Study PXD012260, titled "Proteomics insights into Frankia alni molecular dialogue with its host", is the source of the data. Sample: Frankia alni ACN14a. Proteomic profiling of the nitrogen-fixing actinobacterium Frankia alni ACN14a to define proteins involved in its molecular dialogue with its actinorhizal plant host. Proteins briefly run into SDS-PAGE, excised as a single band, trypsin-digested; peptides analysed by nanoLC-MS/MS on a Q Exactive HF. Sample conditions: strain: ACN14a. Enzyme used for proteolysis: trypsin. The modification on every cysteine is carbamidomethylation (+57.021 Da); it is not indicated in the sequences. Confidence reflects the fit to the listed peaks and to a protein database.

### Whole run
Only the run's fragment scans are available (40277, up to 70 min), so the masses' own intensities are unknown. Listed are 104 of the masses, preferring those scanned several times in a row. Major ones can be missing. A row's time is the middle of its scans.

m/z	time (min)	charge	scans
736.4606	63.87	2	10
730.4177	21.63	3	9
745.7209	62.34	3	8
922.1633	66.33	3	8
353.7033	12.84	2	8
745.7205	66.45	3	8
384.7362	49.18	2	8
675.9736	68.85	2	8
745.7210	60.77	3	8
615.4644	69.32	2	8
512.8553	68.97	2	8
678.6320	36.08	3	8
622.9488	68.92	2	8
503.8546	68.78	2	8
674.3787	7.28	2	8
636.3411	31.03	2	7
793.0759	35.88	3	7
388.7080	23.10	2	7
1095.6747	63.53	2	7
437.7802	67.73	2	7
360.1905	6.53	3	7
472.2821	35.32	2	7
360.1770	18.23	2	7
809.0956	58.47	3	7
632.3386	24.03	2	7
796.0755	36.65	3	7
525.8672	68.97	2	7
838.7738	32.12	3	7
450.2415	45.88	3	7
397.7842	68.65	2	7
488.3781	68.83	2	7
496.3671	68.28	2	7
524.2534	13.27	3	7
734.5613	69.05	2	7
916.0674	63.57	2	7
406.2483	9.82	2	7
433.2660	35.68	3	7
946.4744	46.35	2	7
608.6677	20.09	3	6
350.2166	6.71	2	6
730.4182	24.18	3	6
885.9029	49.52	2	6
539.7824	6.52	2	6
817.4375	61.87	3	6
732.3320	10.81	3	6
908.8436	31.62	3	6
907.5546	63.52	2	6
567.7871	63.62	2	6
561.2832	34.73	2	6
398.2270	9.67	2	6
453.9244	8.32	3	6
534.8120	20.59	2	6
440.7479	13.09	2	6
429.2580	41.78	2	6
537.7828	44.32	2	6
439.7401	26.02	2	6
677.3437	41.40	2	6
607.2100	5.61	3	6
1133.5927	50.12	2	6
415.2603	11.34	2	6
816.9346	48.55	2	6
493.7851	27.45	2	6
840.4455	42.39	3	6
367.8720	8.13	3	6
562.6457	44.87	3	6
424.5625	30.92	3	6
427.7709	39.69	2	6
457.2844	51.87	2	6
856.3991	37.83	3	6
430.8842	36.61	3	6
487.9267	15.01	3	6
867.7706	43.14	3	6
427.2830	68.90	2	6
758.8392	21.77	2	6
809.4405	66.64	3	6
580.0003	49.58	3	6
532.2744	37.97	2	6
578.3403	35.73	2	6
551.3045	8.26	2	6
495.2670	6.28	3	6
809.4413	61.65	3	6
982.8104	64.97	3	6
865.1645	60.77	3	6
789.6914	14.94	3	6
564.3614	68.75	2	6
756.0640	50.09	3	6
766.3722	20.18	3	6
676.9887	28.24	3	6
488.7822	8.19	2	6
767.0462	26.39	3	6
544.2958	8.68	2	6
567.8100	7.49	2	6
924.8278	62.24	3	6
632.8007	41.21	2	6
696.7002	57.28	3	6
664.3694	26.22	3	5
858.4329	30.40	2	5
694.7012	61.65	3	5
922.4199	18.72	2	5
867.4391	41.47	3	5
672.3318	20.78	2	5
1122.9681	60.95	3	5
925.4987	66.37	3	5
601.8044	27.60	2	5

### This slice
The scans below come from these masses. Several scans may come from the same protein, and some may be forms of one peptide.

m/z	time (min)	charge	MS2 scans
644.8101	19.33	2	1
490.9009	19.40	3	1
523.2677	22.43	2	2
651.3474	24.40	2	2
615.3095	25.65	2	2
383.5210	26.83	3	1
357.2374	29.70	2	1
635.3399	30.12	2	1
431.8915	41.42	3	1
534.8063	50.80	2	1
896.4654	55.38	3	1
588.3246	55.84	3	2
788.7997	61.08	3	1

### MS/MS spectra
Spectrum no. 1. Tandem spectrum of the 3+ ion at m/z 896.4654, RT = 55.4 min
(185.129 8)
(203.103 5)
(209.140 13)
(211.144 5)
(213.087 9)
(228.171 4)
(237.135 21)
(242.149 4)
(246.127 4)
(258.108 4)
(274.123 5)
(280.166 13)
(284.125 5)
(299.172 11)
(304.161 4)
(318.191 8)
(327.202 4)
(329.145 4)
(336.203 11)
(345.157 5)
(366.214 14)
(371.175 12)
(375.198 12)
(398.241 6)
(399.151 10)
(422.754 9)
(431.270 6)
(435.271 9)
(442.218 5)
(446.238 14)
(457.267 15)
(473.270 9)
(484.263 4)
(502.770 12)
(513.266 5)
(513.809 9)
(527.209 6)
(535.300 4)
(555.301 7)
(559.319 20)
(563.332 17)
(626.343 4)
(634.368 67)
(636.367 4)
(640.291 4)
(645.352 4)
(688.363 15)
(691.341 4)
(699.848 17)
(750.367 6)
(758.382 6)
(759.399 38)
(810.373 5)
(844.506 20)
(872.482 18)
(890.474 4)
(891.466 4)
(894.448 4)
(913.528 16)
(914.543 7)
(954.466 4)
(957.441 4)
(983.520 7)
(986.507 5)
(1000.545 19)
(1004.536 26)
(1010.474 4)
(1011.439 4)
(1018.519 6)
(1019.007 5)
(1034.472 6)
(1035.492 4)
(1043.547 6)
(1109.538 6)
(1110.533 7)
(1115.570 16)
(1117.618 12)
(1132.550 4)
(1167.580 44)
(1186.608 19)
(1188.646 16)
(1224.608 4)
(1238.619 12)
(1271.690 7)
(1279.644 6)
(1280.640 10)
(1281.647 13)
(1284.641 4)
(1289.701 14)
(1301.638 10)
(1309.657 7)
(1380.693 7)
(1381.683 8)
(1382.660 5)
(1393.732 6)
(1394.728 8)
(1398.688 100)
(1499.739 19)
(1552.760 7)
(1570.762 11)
Marked peaks: 1398.688 = y13, 634.368 = b6, 1167.580 = y22-H2O 2+, 759.399 = y7, 1004.536 = b9, 237.135 = b2, 844.506 = b8, 559.319 = y5, 1000.545 = y9, 1186.608 = y11, 1499.739 = y14, 872.482 = y8, 699.848 = y13 2+, 563.332 = b5, 1115.570 = y10, 1188.646 = b11, 688.363 = y6, 366.214 = b7 2+, 1289.701 = b12, 446.238 = y4, 280.166 = y5 2+, 209.140 = a2, 1117.618 = b10, 371.175 = PLC internal, 375.198 = y3, 502.770 = b9 2+, 336.203 = b3, 1570.762 = y15, 299.172 = VQA internal, 1301.638 = y12, 399.151 = PDAD internal, 422.754 = b8 2+, 213.087 = PD internal, 435.271 = b4, 185.129 = LA internal, 318.191 = b3-H2O, 1271.690 = b12-H2O, 1552.760 = y15-H2O, 1380.693 = y13-H2O, 983.520 = y9-NH3, 527.209 = PDADQ internal, 750.367 = y14 2+, 398.241 = VVQA internal, 1018.519 = y19-H2O 2+, 345.157 = CLA internal, 284.125 = PDA internal, 1019.007 = y19-NH3 2+, 274.123 = LC internal, 211.144 = PL internal, 246.127 = LC-CO internal, 304.161 = y2, 242.149 = QL internal, 640.291 = PDADQL internal, 890.474 = prec-H2O 3+, 327.202 = VVQ internal, 645.352 = b12 2+, 691.341 = y13-NH3 2+
Peptide matches:
1) HVVVQAPLCLATPDADQLAELAAER | 0.99

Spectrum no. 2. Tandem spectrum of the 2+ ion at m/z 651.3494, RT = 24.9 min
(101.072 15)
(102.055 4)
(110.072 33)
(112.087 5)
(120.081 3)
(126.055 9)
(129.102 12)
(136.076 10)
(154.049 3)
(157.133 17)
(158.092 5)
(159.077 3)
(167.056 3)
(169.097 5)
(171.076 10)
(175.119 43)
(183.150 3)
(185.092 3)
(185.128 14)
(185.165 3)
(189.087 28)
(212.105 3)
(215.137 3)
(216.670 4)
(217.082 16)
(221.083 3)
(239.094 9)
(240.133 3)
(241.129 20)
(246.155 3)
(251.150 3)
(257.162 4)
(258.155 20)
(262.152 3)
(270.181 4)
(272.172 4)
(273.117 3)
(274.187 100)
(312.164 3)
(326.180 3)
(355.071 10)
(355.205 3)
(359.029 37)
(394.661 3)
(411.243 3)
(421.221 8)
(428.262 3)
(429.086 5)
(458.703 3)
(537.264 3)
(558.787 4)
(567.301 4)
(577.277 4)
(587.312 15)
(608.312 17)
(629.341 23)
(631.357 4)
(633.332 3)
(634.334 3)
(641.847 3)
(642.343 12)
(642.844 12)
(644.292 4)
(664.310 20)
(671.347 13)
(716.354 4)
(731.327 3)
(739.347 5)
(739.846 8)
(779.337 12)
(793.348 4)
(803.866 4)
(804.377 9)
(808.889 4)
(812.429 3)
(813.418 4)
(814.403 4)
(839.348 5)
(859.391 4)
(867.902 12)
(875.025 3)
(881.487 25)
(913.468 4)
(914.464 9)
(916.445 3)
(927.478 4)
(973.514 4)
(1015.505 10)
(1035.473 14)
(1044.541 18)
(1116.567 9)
Marked peaks: 175.119 = y1, 881.487 = y9, 258.155 = b2, 241.129 = b2-NH3, 1044.541 = y10, 671.347 = y7, 642.844 = prec-NH3 2+, 642.343 = prec-H2O 2+, 136.076 = imm. Y, 421.221 = b3, 112.087 = imm. R-NH3, 158.092 = y1-NH3, 631.357 = b5, 973.514 = b9, 312.164 = y3-NH3, 812.429 = b7-NH3, 212.105 = GPG internal
Peptide matches:
1) TRYPLPTSGPGR | 0.90

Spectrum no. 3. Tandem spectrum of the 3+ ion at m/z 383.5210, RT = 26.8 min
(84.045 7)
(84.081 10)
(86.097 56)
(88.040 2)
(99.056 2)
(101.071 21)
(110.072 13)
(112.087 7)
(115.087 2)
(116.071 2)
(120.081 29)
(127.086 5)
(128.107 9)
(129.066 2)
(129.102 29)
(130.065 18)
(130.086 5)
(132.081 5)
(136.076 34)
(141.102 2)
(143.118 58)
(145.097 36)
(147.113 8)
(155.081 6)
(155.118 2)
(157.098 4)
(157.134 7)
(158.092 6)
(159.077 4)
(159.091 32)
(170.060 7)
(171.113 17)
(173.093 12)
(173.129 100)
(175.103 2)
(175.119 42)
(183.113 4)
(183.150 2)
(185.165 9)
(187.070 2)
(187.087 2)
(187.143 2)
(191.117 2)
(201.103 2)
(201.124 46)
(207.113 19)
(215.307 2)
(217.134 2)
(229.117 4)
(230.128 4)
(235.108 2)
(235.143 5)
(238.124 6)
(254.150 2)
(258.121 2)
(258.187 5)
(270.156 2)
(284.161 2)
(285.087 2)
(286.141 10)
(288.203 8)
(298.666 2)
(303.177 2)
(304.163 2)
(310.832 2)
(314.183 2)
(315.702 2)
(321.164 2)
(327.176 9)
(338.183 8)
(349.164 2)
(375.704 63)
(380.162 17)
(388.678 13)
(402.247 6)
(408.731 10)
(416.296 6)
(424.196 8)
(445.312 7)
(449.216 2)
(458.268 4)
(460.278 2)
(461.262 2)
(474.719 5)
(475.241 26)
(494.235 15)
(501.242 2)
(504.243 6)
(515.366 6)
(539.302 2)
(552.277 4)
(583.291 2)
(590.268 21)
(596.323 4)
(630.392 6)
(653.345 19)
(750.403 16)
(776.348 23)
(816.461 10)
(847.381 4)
Marked peaks: 173.129 = a2, 201.124 = b2, 175.119 = y1, 136.076 = imm. Y, 159.091 = imm. W, 475.241 = y3, 776.348 = y5, 590.268 = y4, 380.162 = y5-NH3 2+, 388.678 = y5 2+, 110.072 = imm. H, 424.196 = y6 2+, 338.183 = y2, 112.087 = imm. R-NH3, 238.124 = y3 2+, 158.092 = y1-NH3, 474.719 = y7 2+, 847.381 = y6, 183.113 = b2-H2O, 284.161 = b3-H2O, 88.040 = imm. D
Peptide matches:
1) TVTAWDHYR | 0.99
Probable second peptide in the scan: GLDIPGGHVQR, 3+, precursor 383.54. Ions: 171.113 = b2, 286.141 = b3, 303.177 = y2, 402.247 = y3, 539.302 = y4, 596.323 = y5, 653.345 = y6, 750.403 = y7

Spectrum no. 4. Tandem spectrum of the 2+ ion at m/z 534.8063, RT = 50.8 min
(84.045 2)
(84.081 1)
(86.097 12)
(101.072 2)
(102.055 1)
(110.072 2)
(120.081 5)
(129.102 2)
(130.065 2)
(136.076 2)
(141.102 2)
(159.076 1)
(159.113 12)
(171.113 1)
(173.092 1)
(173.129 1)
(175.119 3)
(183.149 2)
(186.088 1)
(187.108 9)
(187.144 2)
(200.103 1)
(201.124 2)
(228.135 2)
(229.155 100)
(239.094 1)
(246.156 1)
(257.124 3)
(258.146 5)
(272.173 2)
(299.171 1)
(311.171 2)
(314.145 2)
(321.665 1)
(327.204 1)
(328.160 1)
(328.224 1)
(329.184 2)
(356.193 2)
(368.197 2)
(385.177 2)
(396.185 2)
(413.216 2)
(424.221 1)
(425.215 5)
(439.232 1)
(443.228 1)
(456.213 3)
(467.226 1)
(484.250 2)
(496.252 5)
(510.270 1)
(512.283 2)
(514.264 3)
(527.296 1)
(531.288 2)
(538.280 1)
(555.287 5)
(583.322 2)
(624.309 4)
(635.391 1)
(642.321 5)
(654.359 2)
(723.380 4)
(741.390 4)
Marked peaks: 229.155 = y2, 159.113 = a2, 86.097 = imm. L/I, 187.108 = b2, 258.146 = b3, 642.321 = b8, 496.252 = b7-H2O, 425.215 = b6-H2O, 723.380 = b9-H2O, 741.390 = b9, 624.309 = b8-H2O, 257.124 = GAQ internal, 514.264 = b7, 368.197 = b5-H2O, 314.145 = GGAQ internal, 311.171 = b4-H2O, 101.072 = imm. Q, 356.193 = GAQV internal, 329.184 = b4, 84.045 = imm. Q-NH3, 228.135 = QV internal, 443.228 = b6, 171.113 = VA internal, 200.103 = AQ internal, 299.171 = AQV internal, 327.204 = QVV internal, 328.224 = y3, 186.088 = AGG internal
Peptide matches:
1) SVAAGGAQVVPL | 0.99

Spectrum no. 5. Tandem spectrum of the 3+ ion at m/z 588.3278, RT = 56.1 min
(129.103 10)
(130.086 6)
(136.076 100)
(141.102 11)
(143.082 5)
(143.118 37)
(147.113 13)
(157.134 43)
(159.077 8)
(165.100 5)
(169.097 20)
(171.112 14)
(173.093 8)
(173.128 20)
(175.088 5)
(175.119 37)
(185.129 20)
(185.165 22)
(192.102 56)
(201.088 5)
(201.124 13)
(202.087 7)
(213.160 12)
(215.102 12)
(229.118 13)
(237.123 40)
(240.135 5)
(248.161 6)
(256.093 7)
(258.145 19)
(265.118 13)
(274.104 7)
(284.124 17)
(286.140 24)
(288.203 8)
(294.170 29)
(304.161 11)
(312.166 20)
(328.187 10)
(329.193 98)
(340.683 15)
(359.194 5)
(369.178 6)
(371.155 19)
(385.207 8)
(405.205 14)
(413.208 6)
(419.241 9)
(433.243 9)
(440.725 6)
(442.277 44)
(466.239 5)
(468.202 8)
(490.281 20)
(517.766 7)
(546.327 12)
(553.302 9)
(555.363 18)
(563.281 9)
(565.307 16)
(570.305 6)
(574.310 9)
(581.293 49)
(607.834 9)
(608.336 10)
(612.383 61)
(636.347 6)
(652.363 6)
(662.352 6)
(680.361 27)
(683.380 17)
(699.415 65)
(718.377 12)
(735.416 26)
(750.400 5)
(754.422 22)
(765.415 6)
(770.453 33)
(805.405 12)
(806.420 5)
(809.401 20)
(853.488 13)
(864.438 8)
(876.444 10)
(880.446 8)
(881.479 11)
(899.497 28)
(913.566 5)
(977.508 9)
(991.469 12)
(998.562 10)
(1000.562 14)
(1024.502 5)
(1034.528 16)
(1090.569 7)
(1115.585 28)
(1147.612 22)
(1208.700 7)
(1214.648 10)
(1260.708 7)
Marked peaks: 329.193 = y3, 699.415 = y7, 612.383 = y6, 581.293 = PADSPL internal, 442.277 = y4, 157.134 = a2, 175.119 = y1, 770.453 = y8, 899.497 = y9, 185.129 = b2, 312.166 = y3-NH3, 371.155 = PADS internal, 258.145 = SGL internal, 555.363 = y5, 284.124 = PAD internal, 881.479 = y9-H2O, 998.562 = y10, 256.093 = ADS-H2O internal, 1208.700 = y12, 274.104 = ADS internal, 765.415 = b8, 165.100 = y3 2+, 240.135 = SGL-H2O internal
Peptide matches:
1) ALPADSPLVEASGLIPGR | 0.99

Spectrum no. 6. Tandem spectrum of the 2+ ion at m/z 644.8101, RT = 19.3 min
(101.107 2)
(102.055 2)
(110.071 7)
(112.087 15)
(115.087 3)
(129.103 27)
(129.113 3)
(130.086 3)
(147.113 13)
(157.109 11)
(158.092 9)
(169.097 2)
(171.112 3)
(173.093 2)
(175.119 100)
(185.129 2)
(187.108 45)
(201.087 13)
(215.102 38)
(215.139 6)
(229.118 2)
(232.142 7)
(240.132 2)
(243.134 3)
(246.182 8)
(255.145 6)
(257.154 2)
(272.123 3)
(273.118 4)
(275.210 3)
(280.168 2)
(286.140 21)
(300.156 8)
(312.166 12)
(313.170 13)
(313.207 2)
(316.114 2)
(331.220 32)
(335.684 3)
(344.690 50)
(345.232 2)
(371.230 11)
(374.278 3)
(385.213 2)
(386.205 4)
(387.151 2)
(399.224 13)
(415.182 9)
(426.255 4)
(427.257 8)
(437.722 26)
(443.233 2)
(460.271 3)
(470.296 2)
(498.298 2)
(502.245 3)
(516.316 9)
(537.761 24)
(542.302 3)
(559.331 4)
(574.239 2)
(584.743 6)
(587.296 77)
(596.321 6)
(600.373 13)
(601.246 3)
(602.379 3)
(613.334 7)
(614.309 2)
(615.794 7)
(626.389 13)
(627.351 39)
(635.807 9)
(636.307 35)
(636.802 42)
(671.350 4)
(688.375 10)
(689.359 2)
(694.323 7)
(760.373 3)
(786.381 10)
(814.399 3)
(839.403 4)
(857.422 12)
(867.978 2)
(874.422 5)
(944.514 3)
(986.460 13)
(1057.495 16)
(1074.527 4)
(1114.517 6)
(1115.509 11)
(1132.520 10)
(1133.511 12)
Marked peaks: 175.119 = y1, 587.296 = y10 2+, 344.690 = y5 2+, 187.108 = a2, 215.102 = b2, 331.220 = y2, 437.722 = y7 2+, 537.761 = y9 2+, 286.140 = b3, 1057.495 = y9-NH3, 112.087 = imm. R-NH3, 201.087 = AE internal, 986.460 = y8-NH3, 157.109 = y1-H2O, 688.375 = y5, 786.381 = y6-NH3, 158.092 = y1-NH3, 415.182 = b4, 635.807 = prec-H2O 2+, 300.156 = VAE internal, 1074.527 = y9, 559.331 = y4, 671.350 = y5-NH3, 129.113 = imm. R, 335.684 = y5-H2O 2+, 171.112 = VA internal, 502.245 = y8 2+, 601.246 = b6, 542.302 = y4-NH3, 272.123 = AEA internal, 102.055 = imm. E, 313.207 = y2-H2O, 443.233 = y3-NH3, 316.114 = EAD internal, 173.093 = AE-CO internal, 387.151 = AEAD internal, 229.118 = EV internal
Peptide matches:
1) DVAEADEVERR | 0.99

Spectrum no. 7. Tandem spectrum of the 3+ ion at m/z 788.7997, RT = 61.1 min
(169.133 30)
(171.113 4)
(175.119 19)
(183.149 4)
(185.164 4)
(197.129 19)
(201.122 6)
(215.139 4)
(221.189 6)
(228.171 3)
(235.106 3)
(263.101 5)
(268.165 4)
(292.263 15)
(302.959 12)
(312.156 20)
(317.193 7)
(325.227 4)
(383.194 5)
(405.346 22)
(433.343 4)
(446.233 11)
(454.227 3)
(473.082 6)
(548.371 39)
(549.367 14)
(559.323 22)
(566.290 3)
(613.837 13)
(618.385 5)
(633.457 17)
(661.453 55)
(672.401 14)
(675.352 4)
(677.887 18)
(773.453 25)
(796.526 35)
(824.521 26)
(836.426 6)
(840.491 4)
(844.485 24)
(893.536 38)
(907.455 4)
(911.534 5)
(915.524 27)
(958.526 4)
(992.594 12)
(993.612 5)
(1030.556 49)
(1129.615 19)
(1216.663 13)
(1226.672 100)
Marked peaks: none
Peptide matches: unassigned

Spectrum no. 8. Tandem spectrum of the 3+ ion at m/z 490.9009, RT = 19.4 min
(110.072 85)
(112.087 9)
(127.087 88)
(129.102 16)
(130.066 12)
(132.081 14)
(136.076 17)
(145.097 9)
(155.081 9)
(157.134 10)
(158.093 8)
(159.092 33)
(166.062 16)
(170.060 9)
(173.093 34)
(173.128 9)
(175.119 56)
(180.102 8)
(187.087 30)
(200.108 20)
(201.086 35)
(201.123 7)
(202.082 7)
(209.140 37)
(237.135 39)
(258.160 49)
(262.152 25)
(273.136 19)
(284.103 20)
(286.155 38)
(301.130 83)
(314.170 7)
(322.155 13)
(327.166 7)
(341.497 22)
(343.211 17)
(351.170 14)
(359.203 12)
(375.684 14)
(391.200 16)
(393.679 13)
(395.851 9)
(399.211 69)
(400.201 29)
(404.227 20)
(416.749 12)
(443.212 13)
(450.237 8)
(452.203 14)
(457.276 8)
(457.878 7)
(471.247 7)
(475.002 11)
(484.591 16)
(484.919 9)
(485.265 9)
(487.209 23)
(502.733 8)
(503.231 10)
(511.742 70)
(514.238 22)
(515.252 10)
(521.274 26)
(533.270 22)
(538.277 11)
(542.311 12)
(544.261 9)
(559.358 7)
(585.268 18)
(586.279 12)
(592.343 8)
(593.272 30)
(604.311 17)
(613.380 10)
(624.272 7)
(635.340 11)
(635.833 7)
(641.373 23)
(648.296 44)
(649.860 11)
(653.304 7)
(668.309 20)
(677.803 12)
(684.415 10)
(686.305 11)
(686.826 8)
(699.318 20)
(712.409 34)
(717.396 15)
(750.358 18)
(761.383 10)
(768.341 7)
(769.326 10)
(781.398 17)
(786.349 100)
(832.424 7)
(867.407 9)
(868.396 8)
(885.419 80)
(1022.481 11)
Marked peaks: 786.349 = y7, 110.072 = imm. H, 301.130 = YH internal, 885.419 = y8, 511.742 = y9 2+, 399.211 = y3, 175.119 = y1, 258.160 = a2, 237.135 = HV internal, 286.155 = b2, 209.140 = HV-CO internal, 159.092 = imm. W, 593.272 = y10 2+, 400.201 = YHV internal, 262.152 = y2, 487.209 = WYH internal, 341.497 = y9 3+, 514.238 = y4, 699.318 = y6, 200.108 = y3 2+, 273.136 = YH-CO internal, 136.076 = imm. Y, 443.212 = y8 2+, 393.679 = y7 2+, 586.279 = b4, 677.803 = y11-NH3 2+, 1022.481 = y9, 769.326 = y7-NH3, 503.231 = y9-NH3 2+, 112.087 = imm. R-NH3, 867.407 = y8-H2O, 395.851 = y10 3+, 502.733 = y9-H2O 2+, 158.093 = y1-NH3, 457.878 = y11 3+, 768.341 = y7-H2O, 202.082 = SN internal
Peptide matches:
1) VWYHVSNADHSR | 0.99

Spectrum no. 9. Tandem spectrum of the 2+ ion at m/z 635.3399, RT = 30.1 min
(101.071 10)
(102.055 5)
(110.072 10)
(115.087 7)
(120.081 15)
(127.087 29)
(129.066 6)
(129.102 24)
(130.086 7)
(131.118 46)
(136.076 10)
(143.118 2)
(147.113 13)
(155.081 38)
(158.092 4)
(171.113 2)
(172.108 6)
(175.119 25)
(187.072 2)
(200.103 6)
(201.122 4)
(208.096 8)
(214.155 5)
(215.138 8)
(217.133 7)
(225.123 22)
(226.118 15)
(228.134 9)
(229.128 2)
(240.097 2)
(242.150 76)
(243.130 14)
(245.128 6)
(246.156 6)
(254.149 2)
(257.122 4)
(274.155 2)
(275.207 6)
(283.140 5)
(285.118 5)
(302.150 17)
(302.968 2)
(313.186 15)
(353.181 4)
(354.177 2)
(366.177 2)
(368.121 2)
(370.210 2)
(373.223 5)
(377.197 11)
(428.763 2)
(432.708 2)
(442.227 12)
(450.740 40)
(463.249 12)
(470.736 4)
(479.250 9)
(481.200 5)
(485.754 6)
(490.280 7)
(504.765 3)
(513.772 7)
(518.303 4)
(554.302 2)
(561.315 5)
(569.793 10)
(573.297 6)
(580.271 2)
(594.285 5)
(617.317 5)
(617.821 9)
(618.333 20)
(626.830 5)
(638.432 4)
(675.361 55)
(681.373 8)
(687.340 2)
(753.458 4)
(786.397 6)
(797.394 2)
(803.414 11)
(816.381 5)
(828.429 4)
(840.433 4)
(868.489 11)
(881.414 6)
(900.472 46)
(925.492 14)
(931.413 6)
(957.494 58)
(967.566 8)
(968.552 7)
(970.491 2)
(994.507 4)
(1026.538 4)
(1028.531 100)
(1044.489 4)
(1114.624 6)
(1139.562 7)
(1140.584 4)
Marked peaks: 1028.531 = y11, 242.150 = b2, 957.494 = y10, 675.361 = y7, 900.472 = y9, 450.740 = y9 2+, 155.081 = GP internal, 127.087 = GP-CO internal, 175.119 = y1, 225.123 = b2-NH3, 618.333 = y6, 226.118 = PQ internal, 313.186 = b3, 442.227 = y9-NH3 2+, 377.197 = y3, 803.414 = y8, 101.071 = imm. Q, 479.250 = y10 2+, 490.280 = y4, 1139.562 = y12-NH3, 246.156 = y2, 786.397 = y8-NH3, 129.066 = AG internal, 172.108 = QA-CO internal, 200.103 = QA internal, 283.140 = GPQ internal, 214.155 = a2, 561.315 = y5, 626.830 = prec-NH3 2+, 257.122 = QAG internal, 158.092 = y1-NH3, 353.181 = b4-NH3, 470.736 = y10-NH3 2+, 354.177 = QAGP internal, 370.210 = b4, 229.128 = y2-NH3
Peptide matches:
1) LQAGPQGGAIMAR | 0.99
Probable second peptide in the scan: LNIDENPETAR, 2+, precursor 636.31. Ions: 228.134 = b2, 573.297 = y5, 687.340 = y6, 816.381 = y7, 931.413 = y8, 1044.489 = y9

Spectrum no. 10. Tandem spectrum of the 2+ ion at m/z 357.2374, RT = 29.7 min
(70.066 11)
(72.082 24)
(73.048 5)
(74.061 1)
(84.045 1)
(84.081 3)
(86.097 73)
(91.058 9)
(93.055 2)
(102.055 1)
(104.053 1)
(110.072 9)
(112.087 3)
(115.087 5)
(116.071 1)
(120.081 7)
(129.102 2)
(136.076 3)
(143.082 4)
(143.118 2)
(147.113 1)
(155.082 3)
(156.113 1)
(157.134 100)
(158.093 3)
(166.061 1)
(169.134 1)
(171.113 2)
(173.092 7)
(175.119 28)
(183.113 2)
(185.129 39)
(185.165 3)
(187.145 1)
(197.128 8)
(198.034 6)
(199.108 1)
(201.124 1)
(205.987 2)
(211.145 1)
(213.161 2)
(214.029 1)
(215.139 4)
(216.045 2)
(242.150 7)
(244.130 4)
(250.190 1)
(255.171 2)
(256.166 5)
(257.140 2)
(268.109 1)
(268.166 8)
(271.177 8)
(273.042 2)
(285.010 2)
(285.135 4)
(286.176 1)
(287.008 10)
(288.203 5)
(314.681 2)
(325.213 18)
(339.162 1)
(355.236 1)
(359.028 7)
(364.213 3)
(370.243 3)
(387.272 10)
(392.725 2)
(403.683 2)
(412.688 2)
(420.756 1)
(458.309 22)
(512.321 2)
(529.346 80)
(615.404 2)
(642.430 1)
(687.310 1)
Marked peaks: 157.134 = a2, 529.346 = y5, 86.097 = imm. L/I, 185.129 = b2, 175.119 = y1, 72.082 = imm. V, 458.309 = y4, 387.272 = y3, 271.177 = y2-NH3, 242.150 = AAV internal, 115.087 = AA-CO internal, 288.203 = y2, 256.166 = b3, 143.082 = AA internal, 158.093 = y1-NH3, 112.087 = imm. R-NH3, 185.165 = VI-CO internal, 370.243 = y3-NH3, 143.118 = AV-CO internal, 171.113 = AV internal, 512.321 = y5-NH3, 213.161 = VI internal, 355.236 = LAAV internal, 642.430 = y6
Peptide matches:
1) ALAAVIR | 0.99

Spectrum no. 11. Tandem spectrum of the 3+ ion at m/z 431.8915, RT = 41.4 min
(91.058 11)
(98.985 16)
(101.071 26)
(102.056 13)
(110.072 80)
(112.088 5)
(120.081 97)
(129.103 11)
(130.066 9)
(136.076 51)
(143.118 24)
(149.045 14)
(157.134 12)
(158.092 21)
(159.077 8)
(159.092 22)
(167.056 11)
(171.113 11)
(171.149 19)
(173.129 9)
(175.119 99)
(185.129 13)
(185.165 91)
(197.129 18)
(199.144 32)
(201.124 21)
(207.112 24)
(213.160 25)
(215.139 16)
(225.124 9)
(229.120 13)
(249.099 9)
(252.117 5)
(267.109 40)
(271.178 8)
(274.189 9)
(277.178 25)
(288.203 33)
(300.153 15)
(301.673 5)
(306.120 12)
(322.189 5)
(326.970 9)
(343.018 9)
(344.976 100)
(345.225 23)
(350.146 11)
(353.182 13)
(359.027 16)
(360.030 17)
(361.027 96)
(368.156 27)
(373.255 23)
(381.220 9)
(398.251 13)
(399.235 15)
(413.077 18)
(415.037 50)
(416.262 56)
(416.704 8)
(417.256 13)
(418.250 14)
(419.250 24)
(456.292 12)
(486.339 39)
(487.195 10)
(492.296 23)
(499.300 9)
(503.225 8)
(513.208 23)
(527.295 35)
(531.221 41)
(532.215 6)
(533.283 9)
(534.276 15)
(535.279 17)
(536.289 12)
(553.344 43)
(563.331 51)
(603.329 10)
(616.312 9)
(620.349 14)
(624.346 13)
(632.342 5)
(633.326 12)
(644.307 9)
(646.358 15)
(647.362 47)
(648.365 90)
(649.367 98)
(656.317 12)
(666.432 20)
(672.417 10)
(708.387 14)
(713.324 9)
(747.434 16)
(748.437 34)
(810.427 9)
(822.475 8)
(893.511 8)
Marked peaks: 175.119 = y1, 120.081 = imm. F, 110.072 = imm. H, 416.262 = y3, 563.331 = y4, 136.076 = imm. Y, 531.221 = b4, 267.109 = b2, 288.203 = y2, 368.156 = b3, 101.071 = imm. Q, 513.208 = b4-H2O, 158.092 = y1-NH3, 399.235 = y3-NH3, 102.056 = imm. E, 350.146 = b3-H2O, 644.307 = b5, 249.099 = b2-H2O, 713.324 = b6-H2O, 616.312 = a5, 503.225 = a4, 271.178 = y2-NH3, 112.088 = imm. R-NH3
Peptide matches:
1) HETYLSFQLR | 0.99
Probable second peptide in the scan: RIAGEPWIVVR, 3+, precursor 432.59. Ions: 274.189 = y2, 373.255 = y3, 398.251 = b4, 486.339 = y4, 527.295 = b5, 624.346 = b6, 672.417 = y5, 810.427 = b7

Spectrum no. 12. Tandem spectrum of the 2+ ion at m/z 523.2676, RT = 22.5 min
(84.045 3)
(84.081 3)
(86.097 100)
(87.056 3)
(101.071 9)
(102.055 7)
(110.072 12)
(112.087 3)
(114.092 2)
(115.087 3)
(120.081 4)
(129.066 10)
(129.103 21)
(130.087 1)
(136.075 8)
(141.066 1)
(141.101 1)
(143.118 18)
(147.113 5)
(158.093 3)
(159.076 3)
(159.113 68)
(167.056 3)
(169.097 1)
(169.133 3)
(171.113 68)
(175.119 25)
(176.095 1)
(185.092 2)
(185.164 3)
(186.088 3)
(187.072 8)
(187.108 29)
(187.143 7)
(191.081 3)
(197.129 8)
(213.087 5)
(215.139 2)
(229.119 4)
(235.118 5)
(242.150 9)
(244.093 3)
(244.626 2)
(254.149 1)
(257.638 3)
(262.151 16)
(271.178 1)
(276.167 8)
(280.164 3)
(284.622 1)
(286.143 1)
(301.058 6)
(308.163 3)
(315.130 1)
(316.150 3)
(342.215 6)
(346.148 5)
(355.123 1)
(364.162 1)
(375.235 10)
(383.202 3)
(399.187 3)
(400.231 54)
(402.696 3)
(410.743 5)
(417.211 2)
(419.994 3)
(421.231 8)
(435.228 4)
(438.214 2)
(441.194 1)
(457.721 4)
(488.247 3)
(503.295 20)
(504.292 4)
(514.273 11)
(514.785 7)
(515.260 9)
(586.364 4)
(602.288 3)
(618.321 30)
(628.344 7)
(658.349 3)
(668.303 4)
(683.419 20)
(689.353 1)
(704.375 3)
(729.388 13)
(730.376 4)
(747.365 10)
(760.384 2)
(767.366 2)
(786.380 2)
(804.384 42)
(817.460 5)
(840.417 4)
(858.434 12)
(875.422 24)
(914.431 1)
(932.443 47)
Marked peaks: 86.097 = imm. L/I, 171.113 = b2, 932.443 = y9, 804.384 = y7, 618.321 = y5, 175.119 = y1, 875.422 = y8, 503.295 = y4, 143.118 = a2, 262.151 = y2, 747.365 = y6, 129.066 = GA internal, 375.235 = y3, 101.071 = imm. Q, 242.150 = b3, 187.072 = GE internal, 102.055 = imm. E, 457.721 = y9-H2O 2+, 186.088 = GAG internal, 402.696 = y7 2+, 159.076 = GE-CO internal, 158.093 = y1-NH3, 84.045 = imm. E-H2O, 112.087 = imm. R-NH3, 244.093 = DQ internal, 438.214 = y8 2+, 786.380 = y7-H2O, 315.130 = GAGE internal, 914.431 = y9-H2O
Peptide matches:
1) LGAGEDQLSR | 0.99

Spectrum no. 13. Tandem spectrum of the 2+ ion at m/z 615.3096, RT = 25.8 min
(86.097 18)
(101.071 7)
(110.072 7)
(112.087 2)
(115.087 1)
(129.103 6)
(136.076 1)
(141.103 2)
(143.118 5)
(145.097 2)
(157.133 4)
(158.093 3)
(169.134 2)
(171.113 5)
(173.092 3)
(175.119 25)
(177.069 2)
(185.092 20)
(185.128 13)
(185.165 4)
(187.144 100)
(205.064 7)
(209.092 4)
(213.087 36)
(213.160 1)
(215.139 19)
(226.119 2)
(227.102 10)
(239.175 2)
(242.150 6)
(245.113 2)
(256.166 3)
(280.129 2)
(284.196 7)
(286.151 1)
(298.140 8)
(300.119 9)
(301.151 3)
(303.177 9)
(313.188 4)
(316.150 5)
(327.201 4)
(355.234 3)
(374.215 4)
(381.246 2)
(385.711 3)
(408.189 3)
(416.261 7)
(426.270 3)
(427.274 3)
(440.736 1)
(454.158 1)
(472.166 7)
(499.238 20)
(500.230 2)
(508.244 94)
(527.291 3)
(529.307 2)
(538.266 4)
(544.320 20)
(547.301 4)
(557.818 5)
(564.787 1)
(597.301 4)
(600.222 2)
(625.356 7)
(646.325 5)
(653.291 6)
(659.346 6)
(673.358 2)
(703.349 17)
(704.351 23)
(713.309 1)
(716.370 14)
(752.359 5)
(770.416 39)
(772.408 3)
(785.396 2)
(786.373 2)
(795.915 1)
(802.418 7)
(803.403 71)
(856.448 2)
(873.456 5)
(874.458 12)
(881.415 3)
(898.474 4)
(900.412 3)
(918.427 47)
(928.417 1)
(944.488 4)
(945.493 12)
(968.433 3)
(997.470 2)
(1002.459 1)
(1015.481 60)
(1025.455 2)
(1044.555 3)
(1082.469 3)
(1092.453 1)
Marked peaks: 187.144 = a2, 508.244 = y9 2+, 803.403 = y7, 1015.481 = y9, 918.427 = y8, 213.087 = PD internal, 175.119 = y1, 499.238 = y9-H2O 2+, 544.320 = y4, 185.092 = PD-CO internal, 215.139 = b2, 86.097 = imm. L/I, 716.370 = y6, 300.119 = PDS internal, 303.177 = y2, 472.166 = PDSGD internal, 284.196 = a3, 101.071 = imm. Q, 416.261 = y3, 659.346 = y5, 242.150 = QL internal, 527.291 = y4-NH3, 900.412 = y8-H2O, 158.093 = y1-NH3, 786.373 = y7-NH3, 785.396 = y7-H2O, 997.470 = y9-H2O, 600.222 = PDSGDQ internal, 112.087 = imm. R-NH3, 286.151 = y2-NH3, 564.787 = y10 2+
Peptide matches:
1) TLPDSGDQLQR | 0.99
Probable second peptide in the scan: LAVAAVGGSQQAR, 2+, precursor 614.34. Ions: 185.128 = b2, 355.234 = b4, 374.215 = y3, 426.270 = b5, 646.325 = y6, 703.349 = y7, 802.418 = y8, 873.456 = y9, 944.488 = y10

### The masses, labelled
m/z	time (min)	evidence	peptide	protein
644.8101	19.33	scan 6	DVAEADEVERR	Integral membrane protein (Q0RUM0)
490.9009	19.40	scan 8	VWYHVSNADHSR	Oxidoreductase (Q0RFM4)
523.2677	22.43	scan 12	LGAGEDQLSR	Integral membrane protein (Q0RUM0)
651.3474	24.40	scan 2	TRYPLPTSGPGR	Oxidoreductase (Q0RFM4)
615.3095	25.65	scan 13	TLPDSGDQLQR	Integral membrane protein (Q0RUM0)
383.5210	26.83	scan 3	TVTAWDHYR	Integral membrane protein (Q0RUM0)
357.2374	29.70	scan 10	ALAAVIR	Integral membrane protein (Q0RUM0)
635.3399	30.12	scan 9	LQAGPQGGAIMAR	Oxidoreductase (Q0RFM4)
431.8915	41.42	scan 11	HETYLSFQLR	Integral membrane protein (Q0RUM0)
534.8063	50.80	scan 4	SVAAGGAQVVPL	Oxidoreductase (Q0RFM4)
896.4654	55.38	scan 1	HVVVQAPLCLATPDADQLAELAAER	Oxidoreductase (Q0RFM4)
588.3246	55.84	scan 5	ALPADSPLVEASGLIPGR	Oxidoreductase (Q0RFM4)
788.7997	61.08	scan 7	no label	-

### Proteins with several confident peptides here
- Scans 1, 2, 4, 5, 8 and 9: 6 peptides of Oxidoreductase (FRAAL5078, Q0RFM4). These scans cover residues 95-112, 121-133, 300-324, 413-424, 510-521 and 562-573 of its 573 residues.
- Scans 3, 6, 10, 11, 12 and 13: 6 peptides of Integral membrane protein (FRAAL0036, Q0RUM0). These scans cover residues 98-107, 190-200, 231-240, 288-294, 336-344 and 422-432 of its 500 residues.